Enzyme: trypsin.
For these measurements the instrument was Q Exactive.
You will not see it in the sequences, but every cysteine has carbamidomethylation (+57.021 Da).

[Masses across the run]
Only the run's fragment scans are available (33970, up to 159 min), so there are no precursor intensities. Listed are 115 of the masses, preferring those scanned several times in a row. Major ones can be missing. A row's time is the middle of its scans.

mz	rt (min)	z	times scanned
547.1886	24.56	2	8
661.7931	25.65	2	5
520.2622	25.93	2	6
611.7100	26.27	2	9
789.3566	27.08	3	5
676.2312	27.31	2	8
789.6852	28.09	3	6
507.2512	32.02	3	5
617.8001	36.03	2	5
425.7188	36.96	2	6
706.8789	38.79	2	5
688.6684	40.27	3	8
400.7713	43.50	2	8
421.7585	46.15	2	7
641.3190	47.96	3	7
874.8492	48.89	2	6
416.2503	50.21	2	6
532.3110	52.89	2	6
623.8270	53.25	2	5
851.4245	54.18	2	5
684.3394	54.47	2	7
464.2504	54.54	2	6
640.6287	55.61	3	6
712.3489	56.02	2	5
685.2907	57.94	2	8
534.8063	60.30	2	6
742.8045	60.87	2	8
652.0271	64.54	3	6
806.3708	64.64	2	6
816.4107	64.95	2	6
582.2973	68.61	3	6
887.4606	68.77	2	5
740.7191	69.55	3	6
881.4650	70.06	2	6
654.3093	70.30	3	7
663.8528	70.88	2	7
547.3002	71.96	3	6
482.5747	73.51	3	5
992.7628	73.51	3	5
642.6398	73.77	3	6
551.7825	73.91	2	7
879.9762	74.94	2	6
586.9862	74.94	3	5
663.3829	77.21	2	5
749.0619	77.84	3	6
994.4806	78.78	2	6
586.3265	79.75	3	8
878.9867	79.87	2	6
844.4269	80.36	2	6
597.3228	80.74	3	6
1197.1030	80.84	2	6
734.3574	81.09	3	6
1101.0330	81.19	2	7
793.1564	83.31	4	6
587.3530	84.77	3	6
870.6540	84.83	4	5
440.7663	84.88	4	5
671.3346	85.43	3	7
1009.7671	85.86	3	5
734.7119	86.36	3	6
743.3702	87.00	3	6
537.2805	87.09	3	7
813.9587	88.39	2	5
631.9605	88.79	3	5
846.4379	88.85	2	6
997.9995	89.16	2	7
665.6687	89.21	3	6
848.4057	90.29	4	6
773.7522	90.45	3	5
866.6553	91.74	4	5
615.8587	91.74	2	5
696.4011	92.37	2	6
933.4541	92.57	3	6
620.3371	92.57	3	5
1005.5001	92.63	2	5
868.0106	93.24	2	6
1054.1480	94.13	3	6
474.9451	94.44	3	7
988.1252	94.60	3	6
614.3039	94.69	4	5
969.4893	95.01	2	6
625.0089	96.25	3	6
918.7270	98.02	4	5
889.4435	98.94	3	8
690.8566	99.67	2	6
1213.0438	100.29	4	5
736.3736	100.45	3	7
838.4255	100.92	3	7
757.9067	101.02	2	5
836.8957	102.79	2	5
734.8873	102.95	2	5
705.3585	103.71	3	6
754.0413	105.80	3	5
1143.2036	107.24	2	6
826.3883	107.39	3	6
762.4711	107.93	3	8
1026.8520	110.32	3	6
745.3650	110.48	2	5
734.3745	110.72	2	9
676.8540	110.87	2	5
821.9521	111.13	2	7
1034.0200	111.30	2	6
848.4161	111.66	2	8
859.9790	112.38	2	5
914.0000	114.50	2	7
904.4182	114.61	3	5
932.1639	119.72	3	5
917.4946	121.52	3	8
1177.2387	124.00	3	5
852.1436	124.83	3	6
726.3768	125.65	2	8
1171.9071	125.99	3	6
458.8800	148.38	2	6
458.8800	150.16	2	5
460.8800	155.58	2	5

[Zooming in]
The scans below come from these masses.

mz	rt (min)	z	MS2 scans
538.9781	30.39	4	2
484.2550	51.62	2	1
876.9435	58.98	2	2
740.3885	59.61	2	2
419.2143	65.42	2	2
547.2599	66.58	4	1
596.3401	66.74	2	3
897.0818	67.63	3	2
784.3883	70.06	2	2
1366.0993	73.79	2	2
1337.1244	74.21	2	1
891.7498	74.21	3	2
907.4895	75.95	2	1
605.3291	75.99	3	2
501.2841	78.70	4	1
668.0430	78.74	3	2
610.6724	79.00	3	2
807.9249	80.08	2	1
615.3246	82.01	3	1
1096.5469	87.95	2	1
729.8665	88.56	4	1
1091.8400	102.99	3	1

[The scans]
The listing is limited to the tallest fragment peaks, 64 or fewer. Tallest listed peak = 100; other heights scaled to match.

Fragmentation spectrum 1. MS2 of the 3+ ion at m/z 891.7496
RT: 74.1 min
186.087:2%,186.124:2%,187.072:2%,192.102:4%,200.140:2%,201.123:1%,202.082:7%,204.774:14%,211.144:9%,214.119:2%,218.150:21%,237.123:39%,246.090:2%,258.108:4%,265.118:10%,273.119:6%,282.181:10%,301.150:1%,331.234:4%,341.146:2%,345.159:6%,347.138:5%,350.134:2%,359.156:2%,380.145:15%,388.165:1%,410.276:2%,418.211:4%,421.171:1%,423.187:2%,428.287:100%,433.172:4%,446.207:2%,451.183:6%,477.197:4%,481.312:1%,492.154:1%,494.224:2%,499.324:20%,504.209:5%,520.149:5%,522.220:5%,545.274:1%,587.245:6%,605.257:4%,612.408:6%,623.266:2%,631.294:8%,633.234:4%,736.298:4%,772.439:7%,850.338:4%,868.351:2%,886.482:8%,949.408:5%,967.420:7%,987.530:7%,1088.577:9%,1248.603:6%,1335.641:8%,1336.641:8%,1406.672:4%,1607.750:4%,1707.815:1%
Assigned peaks: y2 +AK 218.150; y3 +L 331.234; y4 +P 428.287; y5 +A 499.324; y6 +L 612.408; y7 +C 772.439; y8 +N 886.482; y9 +T 987.530; y10 +T 1088.577; y11 +C 1248.603; y12 +S 1335.641; y13 +A 1406.672; y15 +SN 1607.750; b2 +TY 265.118; b3 +D 380.145; b4 +A 451.183; b5 +A 522.220; b6 +T 623.266; b8 +MN 868.351; b9 +V 967.420; y2-H2O 200.140; y2-NH3 201.123; y4-H2O 410.276; b4-H2O 433.172; b5-H2O 504.209; b6-H2O 605.257; b7-H2O 736.298; b8-H2O 850.338; b9-H2O 949.408; a2 237.123; a4 423.187; a5 494.224; int NA 186.087; int NV-CO 186.124; int DA 187.072; int SN 202.082; int PL 211.144; int NV 214.119; int MN 246.090; int DAA 258.108; int SNA 273.119; int LAP 282.181; int VSN 301.150; int MNV 345.159; int TMN 347.138; int YDA 350.134; int DAAT 359.156; int NCL 388.165; int YDAA 421.171; int TMNV 446.207; y12 M+1 1336.641
Putative peptide: TYDAATMNVVSNASCTTNCLAPLAK
How sure: high, 99%

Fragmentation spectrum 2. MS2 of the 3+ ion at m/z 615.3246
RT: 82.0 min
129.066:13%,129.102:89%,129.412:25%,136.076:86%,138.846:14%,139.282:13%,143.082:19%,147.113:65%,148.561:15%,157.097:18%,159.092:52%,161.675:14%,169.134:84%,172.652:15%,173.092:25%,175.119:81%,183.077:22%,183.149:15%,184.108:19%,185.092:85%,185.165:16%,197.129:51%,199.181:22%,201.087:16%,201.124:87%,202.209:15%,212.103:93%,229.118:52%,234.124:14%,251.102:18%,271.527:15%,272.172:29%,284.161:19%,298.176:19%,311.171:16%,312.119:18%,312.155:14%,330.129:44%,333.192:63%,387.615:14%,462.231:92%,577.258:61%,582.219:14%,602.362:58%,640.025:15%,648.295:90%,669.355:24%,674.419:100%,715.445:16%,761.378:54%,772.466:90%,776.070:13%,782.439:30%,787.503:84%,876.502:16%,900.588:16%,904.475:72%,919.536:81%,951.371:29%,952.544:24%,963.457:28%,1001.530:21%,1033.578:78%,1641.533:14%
Assigned peaks: y1 +R 175.119; y4 +TGE 462.231; y5 +D 577.258; y6 +A 648.295; y7 +L 761.378; y9 +AM 963.457; b7 669.355; b8 +L 782.439; b10 +VA 952.544
Putative peptide: KAPEGSVLVAMLADTGER
How sure: high, 98%

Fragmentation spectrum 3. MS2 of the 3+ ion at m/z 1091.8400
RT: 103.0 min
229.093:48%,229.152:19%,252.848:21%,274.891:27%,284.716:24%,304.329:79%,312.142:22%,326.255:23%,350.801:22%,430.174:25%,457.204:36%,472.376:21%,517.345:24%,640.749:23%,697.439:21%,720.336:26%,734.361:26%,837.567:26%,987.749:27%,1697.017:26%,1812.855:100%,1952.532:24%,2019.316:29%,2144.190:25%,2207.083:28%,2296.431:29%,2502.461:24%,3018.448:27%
Assigned peaks: y6 734.361; y15 1812.855; b2 +NN 229.093; b4 +LD 457.204
Putative peptide: NNLDVFYFSCTVPYNVLFTEDGQMDRK with an M+1 precursor
How sure: low, 60%

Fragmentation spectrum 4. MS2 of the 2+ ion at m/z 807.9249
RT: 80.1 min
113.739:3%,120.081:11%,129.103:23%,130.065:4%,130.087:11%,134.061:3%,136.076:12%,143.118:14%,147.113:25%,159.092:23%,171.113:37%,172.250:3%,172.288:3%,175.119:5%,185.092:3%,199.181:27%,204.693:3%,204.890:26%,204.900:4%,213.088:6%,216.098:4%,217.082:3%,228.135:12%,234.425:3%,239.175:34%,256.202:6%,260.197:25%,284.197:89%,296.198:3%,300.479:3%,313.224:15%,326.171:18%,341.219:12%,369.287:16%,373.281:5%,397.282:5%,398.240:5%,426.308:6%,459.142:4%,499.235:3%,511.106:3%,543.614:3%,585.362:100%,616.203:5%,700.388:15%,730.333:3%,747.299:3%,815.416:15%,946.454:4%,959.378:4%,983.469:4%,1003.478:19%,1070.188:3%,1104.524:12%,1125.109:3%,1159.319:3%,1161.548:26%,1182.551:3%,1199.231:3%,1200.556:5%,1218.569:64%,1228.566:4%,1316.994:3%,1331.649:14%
Assigned peaks: y1 +K 147.113; y2 +L 260.197; y3 +I 373.281; y5 +PD 585.362; y6 +D 700.388; y7 +D 815.416; y8 +M 946.454; y9 +G 1003.478; y10 +T 1104.524; y11 +G 1161.548; y12 +G 1218.569; y13 +I 1331.649; b2 +IG 171.113; b3 +I 284.197; b4 +I 397.282; y1-H2O 129.103; y1-NH3 130.087; y12-H2O 1200.556; a2 143.118; a3 256.202; a4 369.287; int DP-CO 185.092; int DP 213.088; int GGT 216.098; int IGG 228.135; int PDI 326.171; int GIIG 341.219
Putative peptide: IGIIGGTGMDDPDILK
How sure: high, 99%

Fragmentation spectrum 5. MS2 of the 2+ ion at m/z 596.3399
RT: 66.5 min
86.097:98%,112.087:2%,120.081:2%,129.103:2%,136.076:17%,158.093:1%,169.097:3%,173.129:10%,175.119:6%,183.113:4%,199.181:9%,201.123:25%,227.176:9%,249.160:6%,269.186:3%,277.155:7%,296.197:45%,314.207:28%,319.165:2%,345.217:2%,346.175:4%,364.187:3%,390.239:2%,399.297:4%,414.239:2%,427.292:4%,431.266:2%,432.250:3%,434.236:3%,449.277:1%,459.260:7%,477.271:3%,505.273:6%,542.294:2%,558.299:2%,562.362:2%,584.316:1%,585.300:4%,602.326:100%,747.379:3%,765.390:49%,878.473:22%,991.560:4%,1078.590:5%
Assigned peaks: y1 +R 175.119; y4 +TTG 434.236; y5 +A 505.273; y6 +P 602.326; y7 +Y 765.390; y8 +L 878.473; y9 +L 991.560; y10 +S 1078.590; b2 +LS 201.123; b3 +L 314.207; b4 +L 427.292; y1-NH3 158.093; y6-H2O 584.316; y6-NH3 585.300; y7-H2O 747.379; b2-H2O 183.113; b3-H2O 296.197; a2 173.129; a4 399.297; int PA 169.097; int LL-CO 199.181; int LL 227.176; int LY-CO 249.160; int LY 277.155; int LLY 390.239; int SLLY 477.271; immonium L/I 86.097; immonium R-NH3 112.087; immonium Y 136.076
Putative peptide: LSLLYPATTGR
How sure: high, 99%

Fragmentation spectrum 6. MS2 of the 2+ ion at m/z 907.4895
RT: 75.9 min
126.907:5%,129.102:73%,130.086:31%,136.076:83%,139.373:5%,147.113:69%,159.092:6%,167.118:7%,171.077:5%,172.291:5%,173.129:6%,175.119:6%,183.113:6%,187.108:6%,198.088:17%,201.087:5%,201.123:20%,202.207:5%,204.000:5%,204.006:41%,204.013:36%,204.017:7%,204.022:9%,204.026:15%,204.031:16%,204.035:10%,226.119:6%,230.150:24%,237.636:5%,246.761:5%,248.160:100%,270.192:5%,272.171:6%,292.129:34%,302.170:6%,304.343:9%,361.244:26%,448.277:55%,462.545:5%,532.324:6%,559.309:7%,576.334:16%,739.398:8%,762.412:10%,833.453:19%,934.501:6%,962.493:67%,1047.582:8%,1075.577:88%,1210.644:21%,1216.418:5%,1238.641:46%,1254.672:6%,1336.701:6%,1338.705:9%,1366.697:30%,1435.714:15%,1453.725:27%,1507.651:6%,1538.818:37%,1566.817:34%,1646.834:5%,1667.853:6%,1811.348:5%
Assigned peaks: y1 +K 147.113; y2 +T 248.160; y3 +L 361.244; y4 +S 448.277; y5 +Q 576.334; y6 +Y 739.398; b2 +RL 270.192; b4 +YV 532.324; b6 +TE 762.412; b7 +A 833.453; b8 +E 962.493; b9 +L 1075.577; b10 +Y 1238.641; b11 +Q 1366.697; b12 +S 1453.725; b13 +L 1566.817; b14 +T 1667.853; y1-H2O 129.102; y1-NH3 130.086; y2-H2O 230.150; y5-NH3 559.309; b12-H2O 1435.714; a8 934.501; a9 1047.582; a10 1210.644; a11 1338.705; a13 1538.818; int VT-CO 173.129; int VT-H2O 183.113; int EA 201.087; int VT 201.123; int YQ 292.129; int SLT 302.170; immonium Y 136.076
Putative peptide: RLYVTEAELYQSLTK
How sure: high, 99%

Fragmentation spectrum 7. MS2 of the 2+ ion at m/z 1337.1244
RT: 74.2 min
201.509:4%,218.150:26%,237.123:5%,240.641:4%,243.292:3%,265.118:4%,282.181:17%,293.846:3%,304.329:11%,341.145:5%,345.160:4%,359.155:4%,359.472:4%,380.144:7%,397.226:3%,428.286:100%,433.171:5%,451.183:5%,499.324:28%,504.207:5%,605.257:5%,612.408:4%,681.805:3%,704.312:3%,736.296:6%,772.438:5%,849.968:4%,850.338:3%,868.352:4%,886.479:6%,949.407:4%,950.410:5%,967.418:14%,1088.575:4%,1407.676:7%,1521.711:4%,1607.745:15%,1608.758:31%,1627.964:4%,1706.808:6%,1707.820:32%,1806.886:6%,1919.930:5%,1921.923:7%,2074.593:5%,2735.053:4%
The same neutral mass as scan 1, in a different charge state and at about the same time. The peaks in common include scan 1's y2, y4, y5, y6, y7, y8, y10 and y15.
Assigned peaks: y2 +AK 218.150; y4 +PL 428.286; y5 +A 499.324; y6 +L 612.408; y7 +C 772.438; y8 +N 886.479; y10 +TT 1088.575; y15 1607.745; y16 +V 1706.808; y18 +NV 1919.930; b2 +TY 265.118; b3 +D 380.144; b4 +A 451.183; b8 868.352; b9 +V 967.418; b4-H2O 433.171; b5-H2O 504.207; b6-H2O 605.257; b7-H2O 736.296; b8-H2O 850.338; b9-H2O 949.407; a2 237.123; int LAP 282.181; int MNV 345.160; int DAAT 359.155
Putative peptide: TYDAATMNVVSNASCTTNCLAPLAK
How sure: high, 99%

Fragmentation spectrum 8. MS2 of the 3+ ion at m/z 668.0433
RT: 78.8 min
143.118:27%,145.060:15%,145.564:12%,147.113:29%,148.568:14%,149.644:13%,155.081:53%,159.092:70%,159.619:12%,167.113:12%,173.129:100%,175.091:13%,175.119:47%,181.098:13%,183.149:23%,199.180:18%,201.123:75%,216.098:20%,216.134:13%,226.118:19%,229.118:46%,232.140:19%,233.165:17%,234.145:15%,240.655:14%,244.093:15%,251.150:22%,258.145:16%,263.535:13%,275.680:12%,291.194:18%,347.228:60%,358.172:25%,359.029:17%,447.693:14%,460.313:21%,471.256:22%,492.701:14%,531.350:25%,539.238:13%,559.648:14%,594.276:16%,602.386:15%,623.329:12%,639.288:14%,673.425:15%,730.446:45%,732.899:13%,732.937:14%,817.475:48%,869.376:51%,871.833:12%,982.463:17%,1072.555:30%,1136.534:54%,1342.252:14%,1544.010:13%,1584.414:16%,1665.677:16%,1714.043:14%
Assigned peaks: y1 +K 147.113; y2 +S 234.145; y3 +I 347.228; y4 +I 460.313; y5 +A 531.350; y6 +A 602.386; y7 +A 673.425; y8 +G 730.446; y9 +S 817.475; b9 1072.555; y2-H2O 216.134; int SGA 216.098; int GLS 258.145
Putative peptide: KLHFVENFGLSGAAAIISK
How sure: high, 99%

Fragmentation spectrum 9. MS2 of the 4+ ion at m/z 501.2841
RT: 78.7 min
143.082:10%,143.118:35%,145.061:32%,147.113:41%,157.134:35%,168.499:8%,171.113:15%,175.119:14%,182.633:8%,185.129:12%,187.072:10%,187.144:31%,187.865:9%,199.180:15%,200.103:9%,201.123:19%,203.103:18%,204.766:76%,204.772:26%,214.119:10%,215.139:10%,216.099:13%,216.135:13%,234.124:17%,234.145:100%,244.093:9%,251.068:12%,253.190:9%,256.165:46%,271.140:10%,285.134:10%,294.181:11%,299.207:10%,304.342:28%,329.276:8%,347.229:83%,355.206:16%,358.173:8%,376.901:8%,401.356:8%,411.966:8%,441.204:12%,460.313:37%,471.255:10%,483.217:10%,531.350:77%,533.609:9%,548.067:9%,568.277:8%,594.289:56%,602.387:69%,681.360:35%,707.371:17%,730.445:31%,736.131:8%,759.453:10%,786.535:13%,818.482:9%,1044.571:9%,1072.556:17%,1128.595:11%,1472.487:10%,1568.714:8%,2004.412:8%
The same neutral mass as scan 8, in a different charge state and at about the same time. The peaks in common include scan 8's b9, y1, y2, y3, y4, y5, y6 and y8.
Assigned peaks: y1 +K 147.113; y2 +S 234.145; y3 +I 347.229; y4 +I 460.313; y5 +A 531.350; y6 +A 602.387; y8 +GA 730.445; b9 1072.556; y2-H2O 216.135; int GAA 200.103; int AAA 214.119; int SGA 216.099; int AAI 256.165; int GAAA 271.140
Putative peptide: KLHFVENFGLSGAAAIISK
How sure: fairly high, 90%

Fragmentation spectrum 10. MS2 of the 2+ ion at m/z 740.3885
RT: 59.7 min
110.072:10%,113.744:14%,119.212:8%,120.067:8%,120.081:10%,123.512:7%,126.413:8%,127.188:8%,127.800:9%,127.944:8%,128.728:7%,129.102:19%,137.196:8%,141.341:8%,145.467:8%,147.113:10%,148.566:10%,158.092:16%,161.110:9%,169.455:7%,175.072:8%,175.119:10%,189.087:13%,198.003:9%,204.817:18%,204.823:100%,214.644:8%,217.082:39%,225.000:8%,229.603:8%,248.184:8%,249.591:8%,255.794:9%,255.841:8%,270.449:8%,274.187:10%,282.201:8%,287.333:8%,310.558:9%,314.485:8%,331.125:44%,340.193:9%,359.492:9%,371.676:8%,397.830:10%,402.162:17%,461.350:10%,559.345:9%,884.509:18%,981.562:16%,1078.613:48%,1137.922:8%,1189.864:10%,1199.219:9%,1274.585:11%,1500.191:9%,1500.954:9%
Assigned peaks: y1 +K 147.113; y5 559.345; y8 +PDI 884.509; y9 +P 981.562; y10 +P 1078.613; b2 +SE 217.082; b3 +N 331.125; b4 +A 402.162; y1-H2O 129.102; a2 189.087
Putative peptide: SENAPPPDIEVAIK
How sure: high, 99%

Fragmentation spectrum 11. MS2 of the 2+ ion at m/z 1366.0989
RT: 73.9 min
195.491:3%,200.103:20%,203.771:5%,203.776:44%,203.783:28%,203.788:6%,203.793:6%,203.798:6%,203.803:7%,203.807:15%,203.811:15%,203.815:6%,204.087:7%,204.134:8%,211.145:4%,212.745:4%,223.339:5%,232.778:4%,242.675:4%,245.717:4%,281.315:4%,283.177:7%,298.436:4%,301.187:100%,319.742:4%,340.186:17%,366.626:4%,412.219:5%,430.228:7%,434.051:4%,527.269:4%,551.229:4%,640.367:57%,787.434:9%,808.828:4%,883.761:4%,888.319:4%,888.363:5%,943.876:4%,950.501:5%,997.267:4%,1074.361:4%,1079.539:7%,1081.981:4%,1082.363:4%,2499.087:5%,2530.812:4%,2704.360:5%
Assigned peaks: y2 +GK 204.134; y3 +P 301.187; y4 +E 430.228; y6 +PL 640.367; y7 +F 787.434; y8 +Y 950.501; y9 +E 1079.539; b2 +AQ 200.103; y3-H2O 283.177; y4-H2O 412.219; int PL 211.145; int PLE 340.186
Putative peptide: AQITCTDNEDGTCSVEYFPLEPGK
How sure: fairly high, 90%

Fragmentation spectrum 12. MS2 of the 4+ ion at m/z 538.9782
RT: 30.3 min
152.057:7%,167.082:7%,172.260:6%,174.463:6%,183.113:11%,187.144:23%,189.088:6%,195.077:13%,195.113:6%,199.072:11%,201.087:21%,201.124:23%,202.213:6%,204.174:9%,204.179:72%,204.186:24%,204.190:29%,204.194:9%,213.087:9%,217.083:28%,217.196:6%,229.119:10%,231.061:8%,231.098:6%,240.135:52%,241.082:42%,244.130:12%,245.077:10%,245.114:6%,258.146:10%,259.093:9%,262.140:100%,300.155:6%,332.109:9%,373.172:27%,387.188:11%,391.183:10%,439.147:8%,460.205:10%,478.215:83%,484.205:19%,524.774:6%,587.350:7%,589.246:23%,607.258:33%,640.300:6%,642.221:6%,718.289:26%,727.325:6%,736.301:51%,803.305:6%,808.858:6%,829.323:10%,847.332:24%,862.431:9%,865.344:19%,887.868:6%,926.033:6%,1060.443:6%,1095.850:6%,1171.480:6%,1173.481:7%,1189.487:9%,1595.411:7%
Assigned peaks: y2 +DK 262.140; y3 +E 391.183; y4 +S 478.215; y5 +E 607.258; y6 +E 736.301; y7 +E 865.344; b2 +EK 258.146; b3 +E 387.188; b6++ +DKD 373.172; b9 +DEA 1060.443; b10 +E 1189.487; y2-H2O 244.130; y2-NH3 245.114; y4-H2O 460.205; y4-NH3++ 231.098; y5-H2O 589.246; y6-H2O 718.289; y7-H2O 847.332; b2-H2O 240.135; b4-H2O 484.205; b6-H2O 727.325; b10-H2O 1171.480; int ES-CO 189.088; int ES-H2O 199.072; int EA 201.087; int EV-CO 201.124; int ES 217.083; int EV 229.119; int DD 231.061; int EE-H2O 241.082; int ED 245.077; int EE 259.093; int AEV 300.155; int SED 332.109
Putative peptide: EKEDKDDEAEVEEESEDK
How sure: high, 99%

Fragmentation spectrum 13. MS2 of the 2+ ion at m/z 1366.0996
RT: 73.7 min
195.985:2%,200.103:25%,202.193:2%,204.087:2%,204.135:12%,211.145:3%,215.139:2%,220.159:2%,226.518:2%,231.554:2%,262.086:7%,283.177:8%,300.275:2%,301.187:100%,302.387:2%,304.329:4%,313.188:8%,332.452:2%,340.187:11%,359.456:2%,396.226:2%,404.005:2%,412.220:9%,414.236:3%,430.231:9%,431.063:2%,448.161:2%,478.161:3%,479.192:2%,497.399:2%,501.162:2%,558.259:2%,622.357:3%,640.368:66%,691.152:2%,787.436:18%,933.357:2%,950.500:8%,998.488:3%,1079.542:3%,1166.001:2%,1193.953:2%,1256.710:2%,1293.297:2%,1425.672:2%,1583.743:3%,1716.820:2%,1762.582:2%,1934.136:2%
Same precursor as scan 11 and at about the same time. Recurring here: that scan's b2, y2, y3, y4, y6, y7, y8 and y9.
Assigned peaks: y2 +GK 204.135; y3 +P 301.187; y4 +E 430.231; y6 +PL 640.368; y7 +F 787.436; y8 +Y 950.500; y9 +E 1079.542; y12 +CSV 1425.672; y14 +GT 1583.743; b2 +AQ 200.103; b3 +I 313.188; b4 +T 414.236; y3-H2O 283.177; y4-H2O 412.220; y6-H2O 622.357; b4-H2O 396.226; int PL 211.145; int IT 215.139; int TC 262.086; int PLE 340.187; int TCTD 478.161
Putative peptide: AQITCTDNEDGTCSVEYFPLEPGK
How sure: high, 99%

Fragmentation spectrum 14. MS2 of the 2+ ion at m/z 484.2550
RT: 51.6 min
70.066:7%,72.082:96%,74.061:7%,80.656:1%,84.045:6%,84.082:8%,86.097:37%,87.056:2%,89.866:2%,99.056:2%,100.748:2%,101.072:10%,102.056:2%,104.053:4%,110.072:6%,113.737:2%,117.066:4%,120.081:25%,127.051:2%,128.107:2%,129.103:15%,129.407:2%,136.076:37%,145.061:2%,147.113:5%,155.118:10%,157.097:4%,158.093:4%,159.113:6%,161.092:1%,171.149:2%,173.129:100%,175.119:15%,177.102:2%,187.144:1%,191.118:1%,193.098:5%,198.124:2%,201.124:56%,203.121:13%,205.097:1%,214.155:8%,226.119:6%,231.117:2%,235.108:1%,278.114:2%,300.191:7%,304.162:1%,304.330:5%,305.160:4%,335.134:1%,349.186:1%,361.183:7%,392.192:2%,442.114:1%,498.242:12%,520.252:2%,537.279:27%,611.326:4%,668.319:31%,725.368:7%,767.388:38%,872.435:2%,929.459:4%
Assigned peaks: none
Putative peptide: none found
Part of the spectrum fits: GSVGGYGFNLHGER [z=3] - b2 145.061; y1 175.119; y2 304.162; y3 361.183; y4 498.242; y5 611.326; y6 725.368; y7 872.435; y8 929.459

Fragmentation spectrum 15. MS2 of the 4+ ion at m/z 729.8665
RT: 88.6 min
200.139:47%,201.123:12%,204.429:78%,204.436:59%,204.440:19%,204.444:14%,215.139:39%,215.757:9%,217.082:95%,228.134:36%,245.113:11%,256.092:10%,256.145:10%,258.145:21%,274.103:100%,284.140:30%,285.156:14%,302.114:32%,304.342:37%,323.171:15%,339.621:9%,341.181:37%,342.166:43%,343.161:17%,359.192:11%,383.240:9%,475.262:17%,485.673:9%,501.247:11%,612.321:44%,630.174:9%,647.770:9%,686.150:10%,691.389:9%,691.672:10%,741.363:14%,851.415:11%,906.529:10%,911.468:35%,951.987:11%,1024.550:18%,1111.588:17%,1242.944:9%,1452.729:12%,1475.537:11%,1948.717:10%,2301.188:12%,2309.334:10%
Assigned peaks: y4 475.262; y5 +H 612.321; y6 +E 741.363; y8 +GL 911.468; y9 +L 1024.550; y10 +S 1111.588; y13 +FGH 1452.729; y17++ 951.987; b2 +TD 217.082; b3 +G 274.103; y15-NH3++ 851.415; b3-H2O 256.092; int SLG 258.145; int GIN 285.156; int NLD 343.161
Putative peptide: TDGINLDWVALHEFGHSLGLEHSNVR
How sure: fairly high, 90%

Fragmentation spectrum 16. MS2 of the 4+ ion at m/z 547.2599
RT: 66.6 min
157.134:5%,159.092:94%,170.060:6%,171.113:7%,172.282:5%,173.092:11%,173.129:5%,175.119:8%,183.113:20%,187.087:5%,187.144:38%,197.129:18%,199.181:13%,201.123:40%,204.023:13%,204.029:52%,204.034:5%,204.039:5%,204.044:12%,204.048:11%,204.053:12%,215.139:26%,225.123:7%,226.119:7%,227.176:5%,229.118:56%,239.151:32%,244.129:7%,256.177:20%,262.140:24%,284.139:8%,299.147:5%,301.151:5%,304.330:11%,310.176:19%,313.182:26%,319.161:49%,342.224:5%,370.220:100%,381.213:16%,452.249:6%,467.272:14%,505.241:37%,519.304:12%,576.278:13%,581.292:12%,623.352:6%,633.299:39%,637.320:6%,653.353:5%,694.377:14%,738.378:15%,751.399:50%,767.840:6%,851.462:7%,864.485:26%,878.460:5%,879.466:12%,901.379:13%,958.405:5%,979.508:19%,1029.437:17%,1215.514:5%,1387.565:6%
Assigned peaks: y2 +DK 262.140; y3 +G 319.161; y4 +W 505.241; y5 +A 576.278; y6 +G 633.299; b2 +VR 256.177; b3 +N 370.220; b4 +P 467.272; b5 +W 653.353; y2-H2O 244.129; y3-H2O 301.151; b2-NH3 239.151; a3 342.224; immonium W 159.092
Putative peptide: VRNPWGNEREWEGAWGDK
How sure: high, 99%

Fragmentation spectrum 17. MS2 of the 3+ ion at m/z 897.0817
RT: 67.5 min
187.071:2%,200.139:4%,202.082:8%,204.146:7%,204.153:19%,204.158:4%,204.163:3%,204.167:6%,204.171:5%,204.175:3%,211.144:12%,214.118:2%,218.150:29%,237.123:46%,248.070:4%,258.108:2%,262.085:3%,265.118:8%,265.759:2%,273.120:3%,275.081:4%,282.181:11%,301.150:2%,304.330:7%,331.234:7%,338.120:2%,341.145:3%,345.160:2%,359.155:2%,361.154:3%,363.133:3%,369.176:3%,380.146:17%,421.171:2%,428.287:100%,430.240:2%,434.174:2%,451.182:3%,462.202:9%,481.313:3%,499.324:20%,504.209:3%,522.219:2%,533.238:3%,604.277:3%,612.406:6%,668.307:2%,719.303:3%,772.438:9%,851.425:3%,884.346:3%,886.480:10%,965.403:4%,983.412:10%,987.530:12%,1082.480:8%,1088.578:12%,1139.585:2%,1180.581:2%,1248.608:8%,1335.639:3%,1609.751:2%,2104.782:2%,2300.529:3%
Compared with scan 7, this peptide measures about 15.99 Da heavier. The peaks in common include that scan's b4, y2, y4, y5, y6, y7, y8 and y10. Moved by the same mass: that scan's b8 to 884.346, b9 to 983.412.
Assigned peaks: y2 +AK 218.150; y3 +L 331.234; y4 +P 428.287; y5 +A 499.324; y6 +L 612.406; y7 +C 772.438; y8 +N 886.480; y9 +T 987.530; y10 +T 1088.578; y11 +C 1248.608; y12 +S 1335.639; b2 +TY 265.118; b3 +D 380.146; b4 +A 451.182; b5 +A 522.219; b8 +TM[Oxidation]N 884.346; b9 +V 983.412; b10 +V 1082.480; y2-H2O 200.139; b5-H2O 504.209; b9-H2O 965.403; a2 237.123; int DA 187.071; int SN 202.082; int PL 211.144; int NV 214.118; int SC 248.070; int DAA 258.108; int M[Oxidation]N 262.085; int SNA 273.120; int NC 275.081; int LAP 282.181; int VSN 301.150; int CLA 345.160; int DAAT 359.155; int M[Oxidation]NV 361.154; int TM[Oxidation]N 363.133; int YDAA 421.171; int ATM[Oxidation]N 434.174; int TM[Oxidation]NV 462.202
Putative peptide: TYDAATM[Oxidation]NVVSNASCTTNCLAPLAK
How sure: high, 99%

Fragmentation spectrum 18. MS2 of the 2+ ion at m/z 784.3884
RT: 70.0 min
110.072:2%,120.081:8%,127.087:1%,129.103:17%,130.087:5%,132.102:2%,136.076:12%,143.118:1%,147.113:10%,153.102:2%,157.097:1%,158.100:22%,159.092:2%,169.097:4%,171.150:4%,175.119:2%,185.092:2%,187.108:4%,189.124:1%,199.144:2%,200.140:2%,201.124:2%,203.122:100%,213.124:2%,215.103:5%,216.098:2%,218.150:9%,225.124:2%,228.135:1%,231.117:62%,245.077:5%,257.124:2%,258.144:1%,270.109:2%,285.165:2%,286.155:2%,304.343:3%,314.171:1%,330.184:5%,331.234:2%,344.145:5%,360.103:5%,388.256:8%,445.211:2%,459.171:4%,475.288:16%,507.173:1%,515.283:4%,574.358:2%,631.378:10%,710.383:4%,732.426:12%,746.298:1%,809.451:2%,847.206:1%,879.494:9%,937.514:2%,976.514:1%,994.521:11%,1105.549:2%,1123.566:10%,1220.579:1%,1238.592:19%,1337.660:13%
Assigned peaks: none
Putative peptide: not identified

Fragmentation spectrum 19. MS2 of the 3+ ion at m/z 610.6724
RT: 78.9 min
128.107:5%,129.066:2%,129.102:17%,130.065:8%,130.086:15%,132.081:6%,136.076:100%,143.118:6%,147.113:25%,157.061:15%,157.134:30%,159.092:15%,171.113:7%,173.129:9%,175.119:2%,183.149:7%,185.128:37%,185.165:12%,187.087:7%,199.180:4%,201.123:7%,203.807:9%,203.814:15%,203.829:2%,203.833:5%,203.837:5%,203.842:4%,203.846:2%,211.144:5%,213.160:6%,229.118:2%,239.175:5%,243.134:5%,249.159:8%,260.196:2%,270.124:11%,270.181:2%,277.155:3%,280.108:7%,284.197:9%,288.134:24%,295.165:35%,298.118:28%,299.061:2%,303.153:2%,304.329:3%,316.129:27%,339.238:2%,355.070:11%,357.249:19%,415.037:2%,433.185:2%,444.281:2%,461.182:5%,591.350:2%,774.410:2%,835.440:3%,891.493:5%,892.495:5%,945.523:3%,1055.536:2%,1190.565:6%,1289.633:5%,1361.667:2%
Assigned peaks: y1 +K 147.113; y2 +L 260.196; y3 +P 357.249; y4 +S 444.281; y5 +F 591.350; b2 +LA 185.128; b3 +V 284.197; y1-H2O 129.102; y1-NH3 130.086; y3-H2O 339.238; a2 157.134
Putative peptide: LAVLEVAREEEFSPLK
How sure: fairly high, 90%

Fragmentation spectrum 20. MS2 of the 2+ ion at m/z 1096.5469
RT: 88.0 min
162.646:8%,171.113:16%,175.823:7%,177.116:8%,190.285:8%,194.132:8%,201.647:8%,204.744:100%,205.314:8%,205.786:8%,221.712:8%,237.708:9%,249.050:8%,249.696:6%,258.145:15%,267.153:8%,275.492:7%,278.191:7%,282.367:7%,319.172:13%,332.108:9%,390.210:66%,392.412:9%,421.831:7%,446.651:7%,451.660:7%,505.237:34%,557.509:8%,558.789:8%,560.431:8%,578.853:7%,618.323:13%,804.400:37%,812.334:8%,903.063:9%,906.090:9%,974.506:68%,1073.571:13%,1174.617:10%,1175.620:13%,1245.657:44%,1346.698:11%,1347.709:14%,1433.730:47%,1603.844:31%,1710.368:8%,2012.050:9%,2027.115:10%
Assigned peaks: y3 +GSR 319.172; y4 +A 390.210; y5 +D 505.237; y6 +I 618.323; y7 +W 804.400; y9 +GL 974.506; y10 +V 1073.571; y11 +T 1174.617; y12 +A 1245.657; y13 +T 1346.698; y14 +S 1433.730; y16 +GL 1603.844; b2 +VA 171.113; b3 +S 258.145; int SED 332.108; y11 M+1 1175.620; y13 M+1 1347.709
Putative peptide: VASEDSGLSTATVGLWIDAGSR
How sure: high, 99%

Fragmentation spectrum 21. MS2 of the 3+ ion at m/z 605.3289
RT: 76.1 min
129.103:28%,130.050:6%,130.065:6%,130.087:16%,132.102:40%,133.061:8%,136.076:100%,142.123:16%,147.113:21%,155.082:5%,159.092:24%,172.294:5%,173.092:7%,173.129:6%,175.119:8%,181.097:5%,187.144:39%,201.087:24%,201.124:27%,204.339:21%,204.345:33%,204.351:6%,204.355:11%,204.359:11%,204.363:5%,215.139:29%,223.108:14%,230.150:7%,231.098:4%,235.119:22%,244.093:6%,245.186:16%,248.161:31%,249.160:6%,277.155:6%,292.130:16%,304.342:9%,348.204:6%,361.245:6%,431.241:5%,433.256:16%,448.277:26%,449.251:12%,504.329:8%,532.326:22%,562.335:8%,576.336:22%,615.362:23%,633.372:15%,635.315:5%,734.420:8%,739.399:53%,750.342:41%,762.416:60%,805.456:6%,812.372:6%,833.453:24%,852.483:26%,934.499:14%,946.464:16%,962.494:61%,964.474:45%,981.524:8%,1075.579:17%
The same neutral mass as scan 6, at another charge and at about the same time. The peaks in common include that scan's b8, b9, y1, y2, y3, y4, y5 and y6.
Assigned peaks: y1 +K 147.113; y2 +T 248.161; y3 +L 361.245; y4 +S 448.277; y5 +Q 576.336; y6 +Y 739.399; y7 +L 852.483; y8 +E 981.524; b3 +RLY 433.256; b4 +V 532.326; b5 +T 633.372; b6 +E 762.416; b7 +A 833.453; b8 +E 962.494; b9 +L 1075.579; y1-H2O 129.103; y1-NH3 130.087; y2-H2O 230.150; b5-H2O 615.362; a4 504.329; a6 734.420; a7 805.456; a8 934.499; int EA-CO 173.092; int VT-CO 173.129; int LT-CO 187.144; int EA 201.087; int VT 201.124; int LT 215.139; int TE 231.098; int LY-CO 249.160; int LY 277.155; int YQ 292.130; immonium Y 136.076
Putative peptide: RLYVTEAELYQSLTK
How sure: high, 99%

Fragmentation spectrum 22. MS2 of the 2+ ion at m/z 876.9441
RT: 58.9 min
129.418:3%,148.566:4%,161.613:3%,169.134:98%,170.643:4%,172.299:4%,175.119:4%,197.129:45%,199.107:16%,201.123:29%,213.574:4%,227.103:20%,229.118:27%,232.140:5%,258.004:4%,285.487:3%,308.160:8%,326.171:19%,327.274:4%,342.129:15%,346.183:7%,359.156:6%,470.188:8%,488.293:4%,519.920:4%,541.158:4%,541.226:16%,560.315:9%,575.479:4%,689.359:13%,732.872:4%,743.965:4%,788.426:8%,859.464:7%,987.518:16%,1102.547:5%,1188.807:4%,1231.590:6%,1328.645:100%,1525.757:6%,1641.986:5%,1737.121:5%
Assigned peaks: y1 +R 175.119; y2 +G 232.140; y3 +N 346.183; y5 +TI 560.315; y6 +E 689.359; y7 +V 788.426; y8 +A 859.464; y9 +Q 987.518; y10 +D 1102.547; y11 +E 1231.590; y12 +P 1328.645; b2 +EV 229.118; b3 +P 326.171; b3-H2O 308.160; a2 201.123; int VP-CO 169.134; int VP 197.129; int PE-CO 199.107; int PE 227.103; int PED 342.129; int PEDQ 470.188; int PEDQA 541.226
Putative peptide: EVPVPEDQAVETINGR
How sure: high, 99%

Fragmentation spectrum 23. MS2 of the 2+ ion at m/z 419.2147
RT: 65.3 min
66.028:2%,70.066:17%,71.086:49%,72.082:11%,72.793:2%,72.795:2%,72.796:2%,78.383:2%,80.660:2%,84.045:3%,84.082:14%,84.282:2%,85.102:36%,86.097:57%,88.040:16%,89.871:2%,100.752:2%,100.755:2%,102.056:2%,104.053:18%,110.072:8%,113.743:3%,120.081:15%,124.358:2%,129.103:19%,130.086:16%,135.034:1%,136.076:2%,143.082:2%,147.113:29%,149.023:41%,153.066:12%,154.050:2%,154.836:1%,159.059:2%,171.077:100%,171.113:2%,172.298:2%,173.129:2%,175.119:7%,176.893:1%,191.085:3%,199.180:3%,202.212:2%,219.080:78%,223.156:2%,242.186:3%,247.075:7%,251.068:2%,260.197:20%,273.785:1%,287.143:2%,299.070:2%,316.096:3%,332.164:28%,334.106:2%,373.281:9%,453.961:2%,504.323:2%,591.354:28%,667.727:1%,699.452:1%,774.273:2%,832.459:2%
Assigned peaks: y1 +K 147.113; y2 +L 260.197; y3 +L 373.281; y4 +M 504.323; y5 +S 591.354; b2 +DM 247.075; b3 +S 334.106; y1-H2O 129.103; y1-NH3 130.086; y2-H2O 242.186; b3-H2O 316.096; a1 88.040; a2 219.080; int SML 332.164; immonium K-NH3 84.082; immonium L/I 86.097; immonium M 104.053
Putative peptide: DMSMLLK
How sure: fairly high, 85%

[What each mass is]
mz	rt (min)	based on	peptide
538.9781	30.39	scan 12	EKEDKDDEAEVEEESEDK
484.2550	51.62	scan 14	unassigned
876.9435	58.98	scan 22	EVPVPEDQAVETINGR
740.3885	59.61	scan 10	SENAPPPDIEVAIK
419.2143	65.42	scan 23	DMSMLLK
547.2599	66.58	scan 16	VRNPWGNEREWEGAWGDK
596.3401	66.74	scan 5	LSLLYPATTGR
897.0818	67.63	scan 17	TYDAATM[Oxidation]NVVSNASCTTNCLAPLAK
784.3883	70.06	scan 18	unassigned
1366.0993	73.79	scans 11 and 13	AQITCTDNEDGTCSVEYFPLEPGK
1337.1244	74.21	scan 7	TYDAATMNVVSNASCTTNCLAPLAK
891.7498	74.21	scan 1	TYDAATMNVVSNASCTTNCLAPLAK
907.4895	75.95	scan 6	RLYVTEAELYQSLTK
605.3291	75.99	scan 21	RLYVTEAELYQSLTK
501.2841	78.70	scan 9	KLHFVENFGLSGAAAIISK
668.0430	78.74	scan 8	KLHFVENFGLSGAAAIISK
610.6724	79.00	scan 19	LAVLEVAREEEFSPLK
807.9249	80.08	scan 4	IGIIGGTGMDDPDILK
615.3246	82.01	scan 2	KAPEGSVLVAMLADTGER
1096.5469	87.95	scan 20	VASEDSGLSTATVGLWIDAGSR
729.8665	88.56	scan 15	TDGINLDWVALHEFGHSLGLEHSNVR
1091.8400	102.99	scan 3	NNLDVFYFSCTVPYNVLFTEDGQMDRK with an M+1 precursor (uncertain)